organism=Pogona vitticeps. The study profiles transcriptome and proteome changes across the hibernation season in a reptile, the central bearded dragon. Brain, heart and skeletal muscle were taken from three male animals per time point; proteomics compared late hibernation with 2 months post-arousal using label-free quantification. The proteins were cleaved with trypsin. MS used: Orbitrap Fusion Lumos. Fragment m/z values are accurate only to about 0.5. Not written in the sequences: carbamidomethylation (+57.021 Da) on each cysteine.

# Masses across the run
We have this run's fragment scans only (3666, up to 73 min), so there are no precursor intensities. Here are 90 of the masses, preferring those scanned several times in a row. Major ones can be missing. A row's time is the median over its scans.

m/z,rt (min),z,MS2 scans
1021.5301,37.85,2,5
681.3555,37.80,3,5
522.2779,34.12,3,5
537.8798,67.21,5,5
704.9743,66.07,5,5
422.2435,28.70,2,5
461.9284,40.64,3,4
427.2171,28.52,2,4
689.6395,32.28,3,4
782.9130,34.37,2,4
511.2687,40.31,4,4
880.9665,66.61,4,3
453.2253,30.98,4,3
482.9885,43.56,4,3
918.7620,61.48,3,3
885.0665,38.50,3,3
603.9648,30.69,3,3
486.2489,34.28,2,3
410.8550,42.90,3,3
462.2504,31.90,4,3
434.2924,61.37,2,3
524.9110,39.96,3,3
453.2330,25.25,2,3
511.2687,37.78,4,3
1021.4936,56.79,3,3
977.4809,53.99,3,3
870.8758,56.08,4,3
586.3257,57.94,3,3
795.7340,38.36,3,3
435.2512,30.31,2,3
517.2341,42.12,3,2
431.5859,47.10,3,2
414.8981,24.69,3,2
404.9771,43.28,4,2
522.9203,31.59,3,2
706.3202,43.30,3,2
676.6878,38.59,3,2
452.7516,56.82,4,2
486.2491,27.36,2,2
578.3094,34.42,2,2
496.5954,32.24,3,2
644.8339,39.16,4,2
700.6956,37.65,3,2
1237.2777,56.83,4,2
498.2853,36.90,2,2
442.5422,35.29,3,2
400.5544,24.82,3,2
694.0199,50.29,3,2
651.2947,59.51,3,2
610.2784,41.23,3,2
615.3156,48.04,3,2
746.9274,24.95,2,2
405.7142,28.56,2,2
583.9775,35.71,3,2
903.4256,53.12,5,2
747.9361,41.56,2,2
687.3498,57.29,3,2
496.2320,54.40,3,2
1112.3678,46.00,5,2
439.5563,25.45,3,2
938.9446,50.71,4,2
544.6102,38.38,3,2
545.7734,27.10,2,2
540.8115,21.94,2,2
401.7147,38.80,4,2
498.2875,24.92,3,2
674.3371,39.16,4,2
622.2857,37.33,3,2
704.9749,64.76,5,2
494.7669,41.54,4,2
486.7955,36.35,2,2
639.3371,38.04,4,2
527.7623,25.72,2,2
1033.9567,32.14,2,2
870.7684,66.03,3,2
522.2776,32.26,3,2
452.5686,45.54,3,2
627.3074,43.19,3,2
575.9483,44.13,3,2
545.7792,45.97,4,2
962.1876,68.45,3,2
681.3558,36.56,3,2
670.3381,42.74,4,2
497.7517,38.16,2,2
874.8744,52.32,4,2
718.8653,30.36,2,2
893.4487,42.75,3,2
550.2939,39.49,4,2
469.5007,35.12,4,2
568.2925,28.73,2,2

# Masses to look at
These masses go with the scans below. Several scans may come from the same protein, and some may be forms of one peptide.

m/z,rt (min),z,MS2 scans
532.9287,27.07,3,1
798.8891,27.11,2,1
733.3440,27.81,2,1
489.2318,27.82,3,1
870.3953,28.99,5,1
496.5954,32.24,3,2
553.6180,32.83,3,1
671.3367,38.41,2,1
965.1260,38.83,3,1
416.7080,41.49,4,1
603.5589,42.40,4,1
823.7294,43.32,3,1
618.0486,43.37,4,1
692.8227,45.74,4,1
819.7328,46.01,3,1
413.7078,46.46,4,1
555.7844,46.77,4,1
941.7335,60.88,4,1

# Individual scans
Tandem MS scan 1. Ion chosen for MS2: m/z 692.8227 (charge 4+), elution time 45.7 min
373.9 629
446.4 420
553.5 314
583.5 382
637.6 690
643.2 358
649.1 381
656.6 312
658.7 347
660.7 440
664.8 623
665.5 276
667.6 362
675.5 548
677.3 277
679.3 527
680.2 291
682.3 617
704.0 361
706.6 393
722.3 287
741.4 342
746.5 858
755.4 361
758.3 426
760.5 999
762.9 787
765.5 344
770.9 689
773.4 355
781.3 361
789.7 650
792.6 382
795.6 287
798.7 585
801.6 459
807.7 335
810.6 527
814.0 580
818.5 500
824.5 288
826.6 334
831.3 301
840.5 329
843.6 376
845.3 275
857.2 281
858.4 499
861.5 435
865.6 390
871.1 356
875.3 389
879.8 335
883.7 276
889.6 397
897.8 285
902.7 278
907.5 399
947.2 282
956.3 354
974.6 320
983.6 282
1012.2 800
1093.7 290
Ions assigned: y6 or y13++ 746.5 | b18++ 1012.2 | y14++ 810.6 | y7 861.5 | y4 446.4 | b8 907.5 | y15++ 875.3 | y5 583.5 | y8 974.6 | b19++ 1093.7 | b16++ 897.8 | y22+++ 857.2
Putative peptide: LSEKCDSSLEKDEDASLDYHAISR, 99%
From: Ankyrin-2 isoform X1 (ANK2, A0ABM5GJJ7)

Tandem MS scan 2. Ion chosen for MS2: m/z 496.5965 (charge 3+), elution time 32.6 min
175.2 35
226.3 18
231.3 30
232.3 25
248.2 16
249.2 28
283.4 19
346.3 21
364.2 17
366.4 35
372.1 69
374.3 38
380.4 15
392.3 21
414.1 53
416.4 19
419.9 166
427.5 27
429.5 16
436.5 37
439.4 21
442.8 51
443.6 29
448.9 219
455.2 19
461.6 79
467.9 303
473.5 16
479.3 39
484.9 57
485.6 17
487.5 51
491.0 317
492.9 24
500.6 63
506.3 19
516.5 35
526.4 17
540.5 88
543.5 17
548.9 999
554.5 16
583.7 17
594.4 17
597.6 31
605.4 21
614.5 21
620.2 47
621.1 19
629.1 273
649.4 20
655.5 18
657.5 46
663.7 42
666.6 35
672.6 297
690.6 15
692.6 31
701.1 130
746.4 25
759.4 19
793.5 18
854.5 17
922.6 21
Ions assigned: y9++ 548.9 | precursor-H2O+++ 491.0 | y12+++ 467.9 | y11++ 672.6 | y10++ 629.1 | y11+++ 448.9 | y10+++ 419.9 | y12++ 701.1 | b12++ 657.5 | y7++ 436.5 | y1 175.2 | b7 746.4 | y5 614.5 | b4 392.3
Putative peptide: SGSCPKEQAVLRR, 99%
From: Ankyrin-2 isoform X1 (ANK2, A0ABM5GJJ7)

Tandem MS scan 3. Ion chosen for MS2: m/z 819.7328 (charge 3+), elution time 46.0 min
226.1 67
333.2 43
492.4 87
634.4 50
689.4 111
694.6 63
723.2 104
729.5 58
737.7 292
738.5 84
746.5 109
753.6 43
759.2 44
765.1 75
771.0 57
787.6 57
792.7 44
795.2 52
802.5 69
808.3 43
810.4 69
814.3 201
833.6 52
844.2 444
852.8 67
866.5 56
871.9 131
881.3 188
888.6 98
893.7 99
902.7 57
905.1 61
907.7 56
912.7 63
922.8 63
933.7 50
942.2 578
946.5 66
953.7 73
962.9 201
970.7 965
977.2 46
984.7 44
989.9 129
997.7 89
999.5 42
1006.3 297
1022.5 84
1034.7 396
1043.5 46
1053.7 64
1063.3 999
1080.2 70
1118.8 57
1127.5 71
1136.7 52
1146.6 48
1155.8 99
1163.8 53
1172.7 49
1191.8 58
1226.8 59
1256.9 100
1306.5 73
Ions assigned: y24++ 1063.3 | y21++ 970.7 | y20++ 942.2 | y18++ 844.2 | y23++ 1034.7 | y22++ 1006.3 | y15++ 723.2 | y26++ 1155.8 | y19++ 893.7 | b10-H2O 810.4 | y10 946.5 | y14++ 694.6 | b21++ 912.7 | b19++ 833.6 | y6 634.4 | b3 333.2
Putative peptide: FGQGGAGPVGGQGPRGMGPGTPAAYGR, 99%
From: Splicing factor, proline- and glutamine-rich isoform X1 (SFPQ, A0A6J0UV14)

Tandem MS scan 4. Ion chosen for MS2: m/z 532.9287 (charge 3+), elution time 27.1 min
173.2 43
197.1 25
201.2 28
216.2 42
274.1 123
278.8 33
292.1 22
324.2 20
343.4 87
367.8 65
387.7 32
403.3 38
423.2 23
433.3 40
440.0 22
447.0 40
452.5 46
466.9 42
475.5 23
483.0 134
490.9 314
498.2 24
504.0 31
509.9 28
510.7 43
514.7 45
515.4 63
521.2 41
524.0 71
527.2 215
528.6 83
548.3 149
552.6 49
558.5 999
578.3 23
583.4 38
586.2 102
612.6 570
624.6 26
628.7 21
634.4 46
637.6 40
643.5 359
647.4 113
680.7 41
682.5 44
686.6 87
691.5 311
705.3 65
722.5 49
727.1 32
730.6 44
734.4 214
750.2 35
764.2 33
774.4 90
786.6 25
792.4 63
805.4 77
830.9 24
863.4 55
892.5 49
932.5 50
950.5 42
Ions assigned: y14++ 691.5 | precursor-H2O+++ 527.2 | y7 734.4 | y5 548.3 | y6 647.4 | b8-H2O 774.4 | y8 805.4 | b7 705.3 | b8 792.4 | b9 863.4 | b10-H2O 932.5 | y9 892.5 | b6 634.4 | b2 216.2 | b10 950.5 | y9++ 447.0 | y4 433.3 | y8++ 403.3 | y2-NH3 201.2
Putative peptide: SKSESDASASVDSKAK, 99%
From: Ankyrin-2 isoform X1 (ANK2, A0ABM5GJJ7)

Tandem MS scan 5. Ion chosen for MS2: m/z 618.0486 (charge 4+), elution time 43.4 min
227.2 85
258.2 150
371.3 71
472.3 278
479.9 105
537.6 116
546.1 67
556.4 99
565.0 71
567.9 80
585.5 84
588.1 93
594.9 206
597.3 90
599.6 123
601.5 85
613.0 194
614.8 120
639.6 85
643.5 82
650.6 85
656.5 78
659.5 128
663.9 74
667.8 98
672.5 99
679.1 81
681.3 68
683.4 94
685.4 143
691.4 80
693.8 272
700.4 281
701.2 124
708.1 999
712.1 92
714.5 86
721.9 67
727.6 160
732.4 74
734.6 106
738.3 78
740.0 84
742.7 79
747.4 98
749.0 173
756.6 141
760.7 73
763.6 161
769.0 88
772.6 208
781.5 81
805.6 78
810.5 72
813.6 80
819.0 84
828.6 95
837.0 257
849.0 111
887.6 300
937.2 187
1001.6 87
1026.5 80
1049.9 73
Ions assigned: y12++ 708.1 | y15++ 887.6 | y14++ 837.0 | y13++ 772.6 | y10++ 594.9 | y16++ 937.2 | b3 258.2 | y5 685.4 | b14++ 756.6 | y11++ 659.5 | y8++ 479.9 | y4 556.4 | b6 597.3 | y17++ 1001.6 | y6 742.7 | y19+++ 738.3 | y18++ 1049.9 | b4 371.3
Putative peptide: SAVIPEVTEEPEDDSEGEPKRR, 99%
From: Ankyrin-2 isoform X1 (ANK2, A0ABM5GJJ7)

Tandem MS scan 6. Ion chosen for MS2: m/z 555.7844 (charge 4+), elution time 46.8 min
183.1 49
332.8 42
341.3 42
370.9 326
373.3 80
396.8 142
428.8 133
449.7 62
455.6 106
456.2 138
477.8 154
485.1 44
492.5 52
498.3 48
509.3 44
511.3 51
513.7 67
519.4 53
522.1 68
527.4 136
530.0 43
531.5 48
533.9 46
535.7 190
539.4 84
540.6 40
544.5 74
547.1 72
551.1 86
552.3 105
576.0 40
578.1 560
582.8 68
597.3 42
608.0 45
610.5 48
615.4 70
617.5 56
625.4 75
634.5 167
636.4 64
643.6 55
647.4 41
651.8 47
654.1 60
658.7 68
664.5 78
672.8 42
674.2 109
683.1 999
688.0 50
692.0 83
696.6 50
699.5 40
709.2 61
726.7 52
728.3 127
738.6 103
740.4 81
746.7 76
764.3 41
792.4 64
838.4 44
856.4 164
Ions assigned: y12++ 683.1 | y10++ 578.1 | y6++ 370.9 | y11++ 634.5 | b8 856.4 | y4 456.2 | y9++ 527.4 | b8++ 428.8 | b7 728.3 | y19+++ 692.0 | y6 740.4 | b6 615.4 | b10++ 533.9
Putative peptide: M[+15.9949]GSGHELQPLTVVDQRPPSR, 99%
From: Gap junction protein (GJA1, A0A6J0TUH9)

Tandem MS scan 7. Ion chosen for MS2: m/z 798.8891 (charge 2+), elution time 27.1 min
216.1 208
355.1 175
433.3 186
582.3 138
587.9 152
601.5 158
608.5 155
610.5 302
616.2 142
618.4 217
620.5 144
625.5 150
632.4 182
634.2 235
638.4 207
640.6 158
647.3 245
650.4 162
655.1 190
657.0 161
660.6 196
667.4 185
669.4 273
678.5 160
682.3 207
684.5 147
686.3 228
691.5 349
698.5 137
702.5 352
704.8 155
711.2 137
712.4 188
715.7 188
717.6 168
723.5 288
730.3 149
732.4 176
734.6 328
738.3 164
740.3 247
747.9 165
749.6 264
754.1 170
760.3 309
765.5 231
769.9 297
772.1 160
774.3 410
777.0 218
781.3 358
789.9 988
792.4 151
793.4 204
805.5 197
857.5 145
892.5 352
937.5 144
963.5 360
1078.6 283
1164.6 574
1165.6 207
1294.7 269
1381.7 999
The same neutral mass as scan 4, at another charge and at about the same time. Recurring here: scan 4's b6, b8, y4, y6, y7, y8, y9 and y14++.
Ions assigned: y14 1381.7 | precursor-H2O++ 789.9 | b12 1164.6 | b8-H2O 774.3 | y10 963.5 | y9 892.5 | y14++ 691.5 | y7 734.6 | y11 1078.6 | y13 1294.7 | y6 647.3 | b6 634.2 | b2 216.1 | y12 1165.6 | y8 805.5 | y4 433.3 | b8 792.4 | b6-H2O 616.2
Putative peptide: SKSESDASASVDSKAK, 99%
From: Ankyrin-2 isoform X1 (ANK2, A0ABM5GJJ7)

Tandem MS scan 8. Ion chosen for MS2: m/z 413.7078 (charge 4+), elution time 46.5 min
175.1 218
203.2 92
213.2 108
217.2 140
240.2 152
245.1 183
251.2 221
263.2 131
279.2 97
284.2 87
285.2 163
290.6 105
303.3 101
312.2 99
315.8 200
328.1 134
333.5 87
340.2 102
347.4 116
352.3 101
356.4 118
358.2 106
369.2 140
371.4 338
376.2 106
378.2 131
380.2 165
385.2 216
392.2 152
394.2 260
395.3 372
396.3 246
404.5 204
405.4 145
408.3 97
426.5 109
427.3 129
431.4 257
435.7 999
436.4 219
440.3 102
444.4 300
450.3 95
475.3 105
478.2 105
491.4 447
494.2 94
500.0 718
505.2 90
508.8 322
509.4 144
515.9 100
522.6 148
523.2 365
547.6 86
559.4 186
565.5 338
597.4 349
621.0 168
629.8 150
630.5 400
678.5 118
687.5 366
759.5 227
Ions assigned: y5 630.5 | y11++ 687.5 | b4 523.2 | y9++ 565.5 | y8++ 508.8 | y7++ 444.4 | b3 394.2 | y3 431.4 | y6 759.5 | a2 251.2 | y1 175.1 | y4 559.4 | y6++ 380.2 | y2-H2O 285.2 | b3-H2O 376.2 | y2 303.3 | b2 279.2 | b4-H2O 505.2 | b9++ 547.6
Putative peptide: MFDELEQEAKQKR, 99%
From: Ankyrin-2 isoform X1 (ANK2, A0ABM5GJJ7)

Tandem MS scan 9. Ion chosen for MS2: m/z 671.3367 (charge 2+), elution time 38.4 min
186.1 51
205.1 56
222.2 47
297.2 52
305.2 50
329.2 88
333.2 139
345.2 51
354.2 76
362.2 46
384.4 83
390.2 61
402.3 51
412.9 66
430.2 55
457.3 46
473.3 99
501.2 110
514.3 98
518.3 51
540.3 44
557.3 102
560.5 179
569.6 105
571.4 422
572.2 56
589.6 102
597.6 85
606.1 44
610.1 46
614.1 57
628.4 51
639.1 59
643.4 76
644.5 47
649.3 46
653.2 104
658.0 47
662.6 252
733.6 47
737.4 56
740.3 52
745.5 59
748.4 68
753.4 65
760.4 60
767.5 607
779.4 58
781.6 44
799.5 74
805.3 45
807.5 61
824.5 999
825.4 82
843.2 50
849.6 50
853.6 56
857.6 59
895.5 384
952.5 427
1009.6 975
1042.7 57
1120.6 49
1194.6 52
Compared with scan 3, this peptide measures about 1115.52 Da lighter. The peaks in common include scan 3's b3. Moved by the same mass, divided by the ion's charge: that scan's y20++ to 384.4 (y8++ here), y21++ to 412.9 (y9++ here).
Ions assigned: y9 824.5 | y12 1009.6 | y8 767.5 | y11 952.5 | y6 571.4 | y10 895.5 | precursor-H2O++ 662.6 | b3 333.2 | b6-NH3 501.2 | y13++ 569.6 | b7-H2O 557.3 | y5 514.3 | y3 329.2 | y8++ 384.4 | y9 M+1 825.4 | y9++ 412.9 | b9-H2O 753.4 | b4 390.2 | y9-NH3 807.5 | b2 205.1 | y6 M+1 572.2 | b5-NH3 430.2 | y14 1194.6 | b6 518.3 | a3 305.2 | y13-NH3 1120.6 | y4 457.3 | a4 362.2
Putative peptide: FGQGGAGPVGGQGPR, 99%
From: Splicing factor, proline- and glutamine-rich isoform X1 (SFPQ, A0A6J0UV14)

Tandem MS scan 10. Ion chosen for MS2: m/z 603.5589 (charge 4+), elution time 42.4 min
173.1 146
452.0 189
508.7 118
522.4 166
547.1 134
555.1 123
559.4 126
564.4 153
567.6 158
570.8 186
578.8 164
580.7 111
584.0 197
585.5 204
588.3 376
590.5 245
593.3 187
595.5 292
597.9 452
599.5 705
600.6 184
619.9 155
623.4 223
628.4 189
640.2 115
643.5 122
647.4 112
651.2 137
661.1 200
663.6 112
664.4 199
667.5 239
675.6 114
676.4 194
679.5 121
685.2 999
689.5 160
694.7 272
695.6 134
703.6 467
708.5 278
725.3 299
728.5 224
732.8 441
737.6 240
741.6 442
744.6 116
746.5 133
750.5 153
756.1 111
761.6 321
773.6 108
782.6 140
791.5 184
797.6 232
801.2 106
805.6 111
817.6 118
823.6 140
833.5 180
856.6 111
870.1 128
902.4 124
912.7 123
Ions assigned: y12++ or y19+++ 685.2 | y13++ 741.6 | b5 588.3 | y7 or y21+++ 761.6 | y11++ 628.4 | y15++ 833.5 | b10++ 522.4 | b11++ 578.8 | y17++ 912.7 | y6 647.4
Putative peptide: KDDTKSAALLLQNDHNADVQSK, 99%
From: Ankyrin-2 isoform X1 (ANK2, A0ABM5GJJ7)

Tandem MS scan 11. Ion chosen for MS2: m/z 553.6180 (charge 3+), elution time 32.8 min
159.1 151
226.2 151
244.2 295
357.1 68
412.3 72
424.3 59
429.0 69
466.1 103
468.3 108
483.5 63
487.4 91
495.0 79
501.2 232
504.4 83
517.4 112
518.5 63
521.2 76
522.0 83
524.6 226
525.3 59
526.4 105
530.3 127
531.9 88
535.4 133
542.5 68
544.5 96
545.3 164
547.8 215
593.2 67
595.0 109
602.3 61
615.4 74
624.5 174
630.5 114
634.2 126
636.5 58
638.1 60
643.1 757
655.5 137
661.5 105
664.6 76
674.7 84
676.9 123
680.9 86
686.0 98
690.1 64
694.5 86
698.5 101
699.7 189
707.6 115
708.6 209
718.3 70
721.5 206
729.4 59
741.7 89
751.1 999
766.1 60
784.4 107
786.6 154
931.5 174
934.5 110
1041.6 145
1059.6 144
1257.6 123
Ions assigned: y13++ 751.1 | y11++ 643.1 | y2 244.2 | y13+++ 501.2 | precursor-H2O+++ 547.8 | b13++ 708.6 | b11++ 624.5 | y8 931.5 | y14++ 786.6 | b2 159.1 | y2-H2O 226.2 | y9-H2O 1041.6 | y9 1059.6 | y6 655.5 | y9++ 530.3 | y12++ 707.6 | y7 784.4 | y5 526.4 | y8++ or y12-H2O+++ 466.1 | y12-H2O++ 698.5 | b11-H2O++ 615.4 | y4 412.3 | b4-H2O 357.1
Putative peptide: SASEPKKFEENPAPK, 99%
From: Eukaryotic translation initiation factor 4B (EIF4B, A0A6J0SHE3)

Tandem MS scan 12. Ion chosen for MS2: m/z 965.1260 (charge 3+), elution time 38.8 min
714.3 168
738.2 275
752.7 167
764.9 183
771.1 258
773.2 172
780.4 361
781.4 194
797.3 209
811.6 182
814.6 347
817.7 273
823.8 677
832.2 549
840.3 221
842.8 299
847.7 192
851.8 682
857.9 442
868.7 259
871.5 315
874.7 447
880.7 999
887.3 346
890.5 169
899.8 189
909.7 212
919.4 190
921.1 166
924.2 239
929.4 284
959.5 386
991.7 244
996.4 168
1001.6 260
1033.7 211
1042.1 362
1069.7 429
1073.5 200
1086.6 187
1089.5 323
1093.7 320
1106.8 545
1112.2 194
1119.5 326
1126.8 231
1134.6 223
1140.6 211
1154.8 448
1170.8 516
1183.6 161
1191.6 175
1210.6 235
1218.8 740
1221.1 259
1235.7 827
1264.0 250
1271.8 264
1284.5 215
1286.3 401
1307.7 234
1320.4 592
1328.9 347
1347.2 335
Ions assigned: b16++ 880.7 | y22++ 1218.8 | b15++ 832.2 | b20++ 1106.8 | b21++ 1170.8 | y21++ 1154.8 | y19++ 1069.7 | precursor-H2O+++ 959.5 | b19++ 1042.1 | y24++ 1347.2 | y20++ 1119.5 | b17++ 929.4 | y10 1134.6
Putative peptide: AEEKQAVAERERPPAPPPEEQETSMS, 99%
From: Caytaxin isoform X1 (ATCAY, A0ABM5ELT3)

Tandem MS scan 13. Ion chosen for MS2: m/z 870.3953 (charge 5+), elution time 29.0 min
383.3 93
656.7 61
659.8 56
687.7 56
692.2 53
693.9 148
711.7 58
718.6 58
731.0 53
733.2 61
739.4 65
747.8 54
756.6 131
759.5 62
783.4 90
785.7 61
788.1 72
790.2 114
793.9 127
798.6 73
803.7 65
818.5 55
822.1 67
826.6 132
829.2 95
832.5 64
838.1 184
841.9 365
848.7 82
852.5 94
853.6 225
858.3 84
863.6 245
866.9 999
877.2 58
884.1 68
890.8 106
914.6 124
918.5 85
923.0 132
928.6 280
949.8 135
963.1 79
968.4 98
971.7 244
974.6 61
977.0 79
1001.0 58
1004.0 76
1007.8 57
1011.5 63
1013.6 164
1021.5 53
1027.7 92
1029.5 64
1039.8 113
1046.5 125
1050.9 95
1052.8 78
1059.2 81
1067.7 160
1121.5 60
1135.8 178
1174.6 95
Ions assigned: precursor-H2O^5 866.9 | b20++ 1135.8 | y19+++ 693.9 | y10 1046.5 | y8 790.2 | y19++ 1039.8 | y11 1174.6 | b8 829.2 | b14++ 783.4 | y9 918.5 | b7 692.2
Putative peptide: SGPGQQHHQSQQQHHSSQQHHSSLSQQHQQQQQGSGGEK, 90%
From: Splicing factor, proline- and glutamine-rich isoform X1 (SFPQ, A0A6J0UV14)

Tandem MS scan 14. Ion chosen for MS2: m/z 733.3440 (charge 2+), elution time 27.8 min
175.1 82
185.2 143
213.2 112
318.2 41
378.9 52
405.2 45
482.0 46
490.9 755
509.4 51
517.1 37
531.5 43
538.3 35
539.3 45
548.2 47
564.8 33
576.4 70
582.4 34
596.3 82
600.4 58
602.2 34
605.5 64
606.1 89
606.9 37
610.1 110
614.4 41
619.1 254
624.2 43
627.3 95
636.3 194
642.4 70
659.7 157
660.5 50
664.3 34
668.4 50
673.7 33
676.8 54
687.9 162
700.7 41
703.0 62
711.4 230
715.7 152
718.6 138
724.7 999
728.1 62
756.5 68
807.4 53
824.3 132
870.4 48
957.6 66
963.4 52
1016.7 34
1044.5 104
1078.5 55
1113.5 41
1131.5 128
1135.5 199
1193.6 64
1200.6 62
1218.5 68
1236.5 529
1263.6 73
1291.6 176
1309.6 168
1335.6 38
Ions assigned: precursor-H2O++ 724.7 | y8++ 490.9 | y11-NH3 1236.5 | y10-NH3 1135.5 | b12 1291.6 | a2 185.2 | y7 824.3 | b11 1131.5 | b2 213.2 | b10 1044.5 | y11++ 627.3 | y5 596.3 | y1 175.1 | a12 1263.6 | b6 642.4 | b7 756.5 | b9 957.6 | y9-NH3 1078.5 | y12++ 676.8 | y7-NH3 807.4 | y8-NH3 963.4 | b8 870.4 | y9++ 548.2 | y3-NH3 405.2 | b11-H2O 1113.5 | y2-NH3 318.2 | a6 614.4 | y12-NH3 1335.6
Putative peptide: LVTGDRNNSSSCR, 99%
From: Gap junction protein (GJA1, A0A6J0TUH9)

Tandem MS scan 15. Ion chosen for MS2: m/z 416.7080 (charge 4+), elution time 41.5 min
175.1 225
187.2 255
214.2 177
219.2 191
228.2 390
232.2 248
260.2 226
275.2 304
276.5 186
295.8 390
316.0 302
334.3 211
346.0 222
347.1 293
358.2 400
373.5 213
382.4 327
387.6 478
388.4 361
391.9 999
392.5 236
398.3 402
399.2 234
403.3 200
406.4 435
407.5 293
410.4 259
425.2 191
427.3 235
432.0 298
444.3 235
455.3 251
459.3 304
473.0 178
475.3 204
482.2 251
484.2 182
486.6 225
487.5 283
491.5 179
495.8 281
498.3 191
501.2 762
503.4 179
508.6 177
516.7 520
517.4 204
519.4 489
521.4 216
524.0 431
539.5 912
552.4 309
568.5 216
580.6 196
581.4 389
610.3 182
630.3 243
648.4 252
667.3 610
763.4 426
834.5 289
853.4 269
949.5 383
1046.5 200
Ions assigned: y4 519.4 | y3 406.4 | y9++ 524.0 | y6 763.4 | b7++ 358.2 | y8 949.5 | y2 275.2 | y7 834.5 | y5 648.4 | y13+++ 482.2 | y4++ 260.2 | b5 521.4 | y8++ 475.3 | y9 1046.5 | b10++ 508.6
Putative peptide: YGSRGPPDADELMKK, 99%
From: Glucose-6-phosphate 1-dehydrogenase (G6PD, A0ABM5FQB2)

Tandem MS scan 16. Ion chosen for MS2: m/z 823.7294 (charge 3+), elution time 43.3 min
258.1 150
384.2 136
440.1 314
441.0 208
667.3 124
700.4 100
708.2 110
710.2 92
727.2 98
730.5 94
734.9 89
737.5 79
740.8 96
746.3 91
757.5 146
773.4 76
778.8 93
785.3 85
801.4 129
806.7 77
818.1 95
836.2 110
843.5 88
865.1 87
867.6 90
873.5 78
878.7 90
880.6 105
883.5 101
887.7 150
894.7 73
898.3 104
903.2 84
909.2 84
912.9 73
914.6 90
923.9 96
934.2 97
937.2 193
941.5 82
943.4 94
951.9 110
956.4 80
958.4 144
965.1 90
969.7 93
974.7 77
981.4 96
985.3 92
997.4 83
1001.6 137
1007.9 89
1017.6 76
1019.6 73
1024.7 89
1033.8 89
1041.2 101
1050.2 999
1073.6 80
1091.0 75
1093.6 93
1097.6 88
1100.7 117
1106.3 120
Same neutral mass as scan 5, in a different charge state and at about the same time. Shared peaks include that scan's b3, y12++, y15++, y16++, y17++ and y18++.
Ions assigned: y18++ 1050.2 | y11+++ 440.1 | y16++ 937.2 | b3 258.1 | y15++ 887.7 | y8 958.4 | y17++ 1001.6 | y12++ 708.2 | y9 1073.6
Putative peptide: SAVIPEVTEEPEDDSEGEPKRR, 90%
From: Ankyrin-2 isoform X1 (ANK2, A0ABM5GJJ7)

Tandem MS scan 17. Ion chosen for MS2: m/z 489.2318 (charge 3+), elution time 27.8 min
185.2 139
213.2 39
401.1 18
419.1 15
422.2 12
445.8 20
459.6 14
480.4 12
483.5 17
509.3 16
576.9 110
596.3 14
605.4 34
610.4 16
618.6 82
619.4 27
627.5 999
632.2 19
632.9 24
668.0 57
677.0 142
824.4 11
Same neutral mass as scan 14, in a different charge state and at about the same time. Recurring here: scan 14's b2, y5, y7, y11++ and y12++.
Ions assigned: y11++ 627.5 | y12++ 677.0 | a2 185.2 | y10++ 576.9 | y11-H2O++ 618.6 | y12-H2O++ 668.0 | b2 213.2 | y4 509.3 | y5 596.3 | y7 824.4
Putative peptide: LVTGDRNNSSSCR, 99%
From: Gap junction protein (GJA1, A0A6J0TUH9)

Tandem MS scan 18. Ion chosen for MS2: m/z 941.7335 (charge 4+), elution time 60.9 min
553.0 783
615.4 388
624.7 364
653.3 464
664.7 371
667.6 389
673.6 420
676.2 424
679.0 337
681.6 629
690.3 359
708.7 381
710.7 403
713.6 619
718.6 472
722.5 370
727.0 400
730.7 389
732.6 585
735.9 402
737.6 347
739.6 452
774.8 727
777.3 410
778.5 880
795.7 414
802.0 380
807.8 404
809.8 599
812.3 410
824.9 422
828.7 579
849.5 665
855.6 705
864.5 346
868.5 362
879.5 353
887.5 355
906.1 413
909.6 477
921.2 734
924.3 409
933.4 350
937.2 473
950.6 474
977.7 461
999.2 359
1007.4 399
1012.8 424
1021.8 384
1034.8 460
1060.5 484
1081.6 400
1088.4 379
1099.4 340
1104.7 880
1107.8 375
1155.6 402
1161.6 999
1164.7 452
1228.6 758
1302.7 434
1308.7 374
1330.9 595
Ions assigned: y12 1161.6 | y7 778.5 | y11 1104.7 | b22++ 1228.6 | b16++ 921.2 | b15++ 855.6 | y8 849.5 | b24++ 1330.9 | b8 909.6 | y9 950.6 | b17++ 977.7 | y18++ 906.1 | y6 615.4 | y13 1308.7
Putative peptide: KVPTRVNNPELLGQYMIDSGNEFGPGTAYGNALIK, 99%
From: Endophilin-B1 (SH3GLB1, A0ABM5G8M7)

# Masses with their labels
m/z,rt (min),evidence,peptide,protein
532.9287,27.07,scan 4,SKSESDASASVDSKAK,ANK2
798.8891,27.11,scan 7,SKSESDASASVDSKAK,ANK2
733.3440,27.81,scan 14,LVTGDRNNSSSCR,GJA1
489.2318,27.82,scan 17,LVTGDRNNSSSCR,GJA1
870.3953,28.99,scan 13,SGPGQQHHQSQQQHHSSQQHHSSLSQQHQQQQQGSGGEK,SFPQ
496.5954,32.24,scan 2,SGSCPKEQAVLRR,ANK2
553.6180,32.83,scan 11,SASEPKKFEENPAPK,EIF4B
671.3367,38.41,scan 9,FGQGGAGPVGGQGPR,SFPQ
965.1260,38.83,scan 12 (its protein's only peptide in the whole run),AEEKQAVAERERPPAPPPEEQETSMS,ATCAY (rests on one peptide)
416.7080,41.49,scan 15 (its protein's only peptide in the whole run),YGSRGPPDADELMKK,G6PD (rests on one peptide)
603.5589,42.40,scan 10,KDDTKSAALLLQNDHNADVQSK,ANK2
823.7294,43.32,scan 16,SAVIPEVTEEPEDDSEGEPKRR,ANK2
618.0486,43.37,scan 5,SAVIPEVTEEPEDDSEGEPKRR,ANK2
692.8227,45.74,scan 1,LSEKCDSSLEKDEDASLDYHAISR,ANK2
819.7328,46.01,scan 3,FGQGGAGPVGGQGPRGMGPGTPAAYGR,SFPQ
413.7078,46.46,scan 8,MFDELEQEAKQKR,ANK2
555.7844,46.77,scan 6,M[+15.9949]GSGHELQPLTVVDQRPPSR,GJA1
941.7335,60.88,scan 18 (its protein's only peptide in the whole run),KVPTRVNNPELLGQYMIDSGNEFGPGTAYGNALIK,SH3GLB1 (rests on one peptide)

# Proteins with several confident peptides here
- Scans 1, 2, 4, 5, 7, 8, 10 and 16: 6 peptides of Ankyrin-2 isoform X1 (ANK2, A0ABM5GJJ7). These scans cover residues 219-240, 1629-1641, 2340-2363, 2522-2543, 2559-2571 and 3383-3398 of its 4131 residues.
- Scans 3, 9 and 13: 3 peptides of Splicing factor, proline- and glutamine-rich isoform X1 (SFPQ, A0A6J0UV14). These scans cover residues 233-271 and 681-707 of its 721 residues.
- Scans 6, 14 and 17: 2 peptides of Gap junction protein (GJA1, A0A6J0TUH9). These scans cover residues 287-299 and 347-366 of its 382 residues.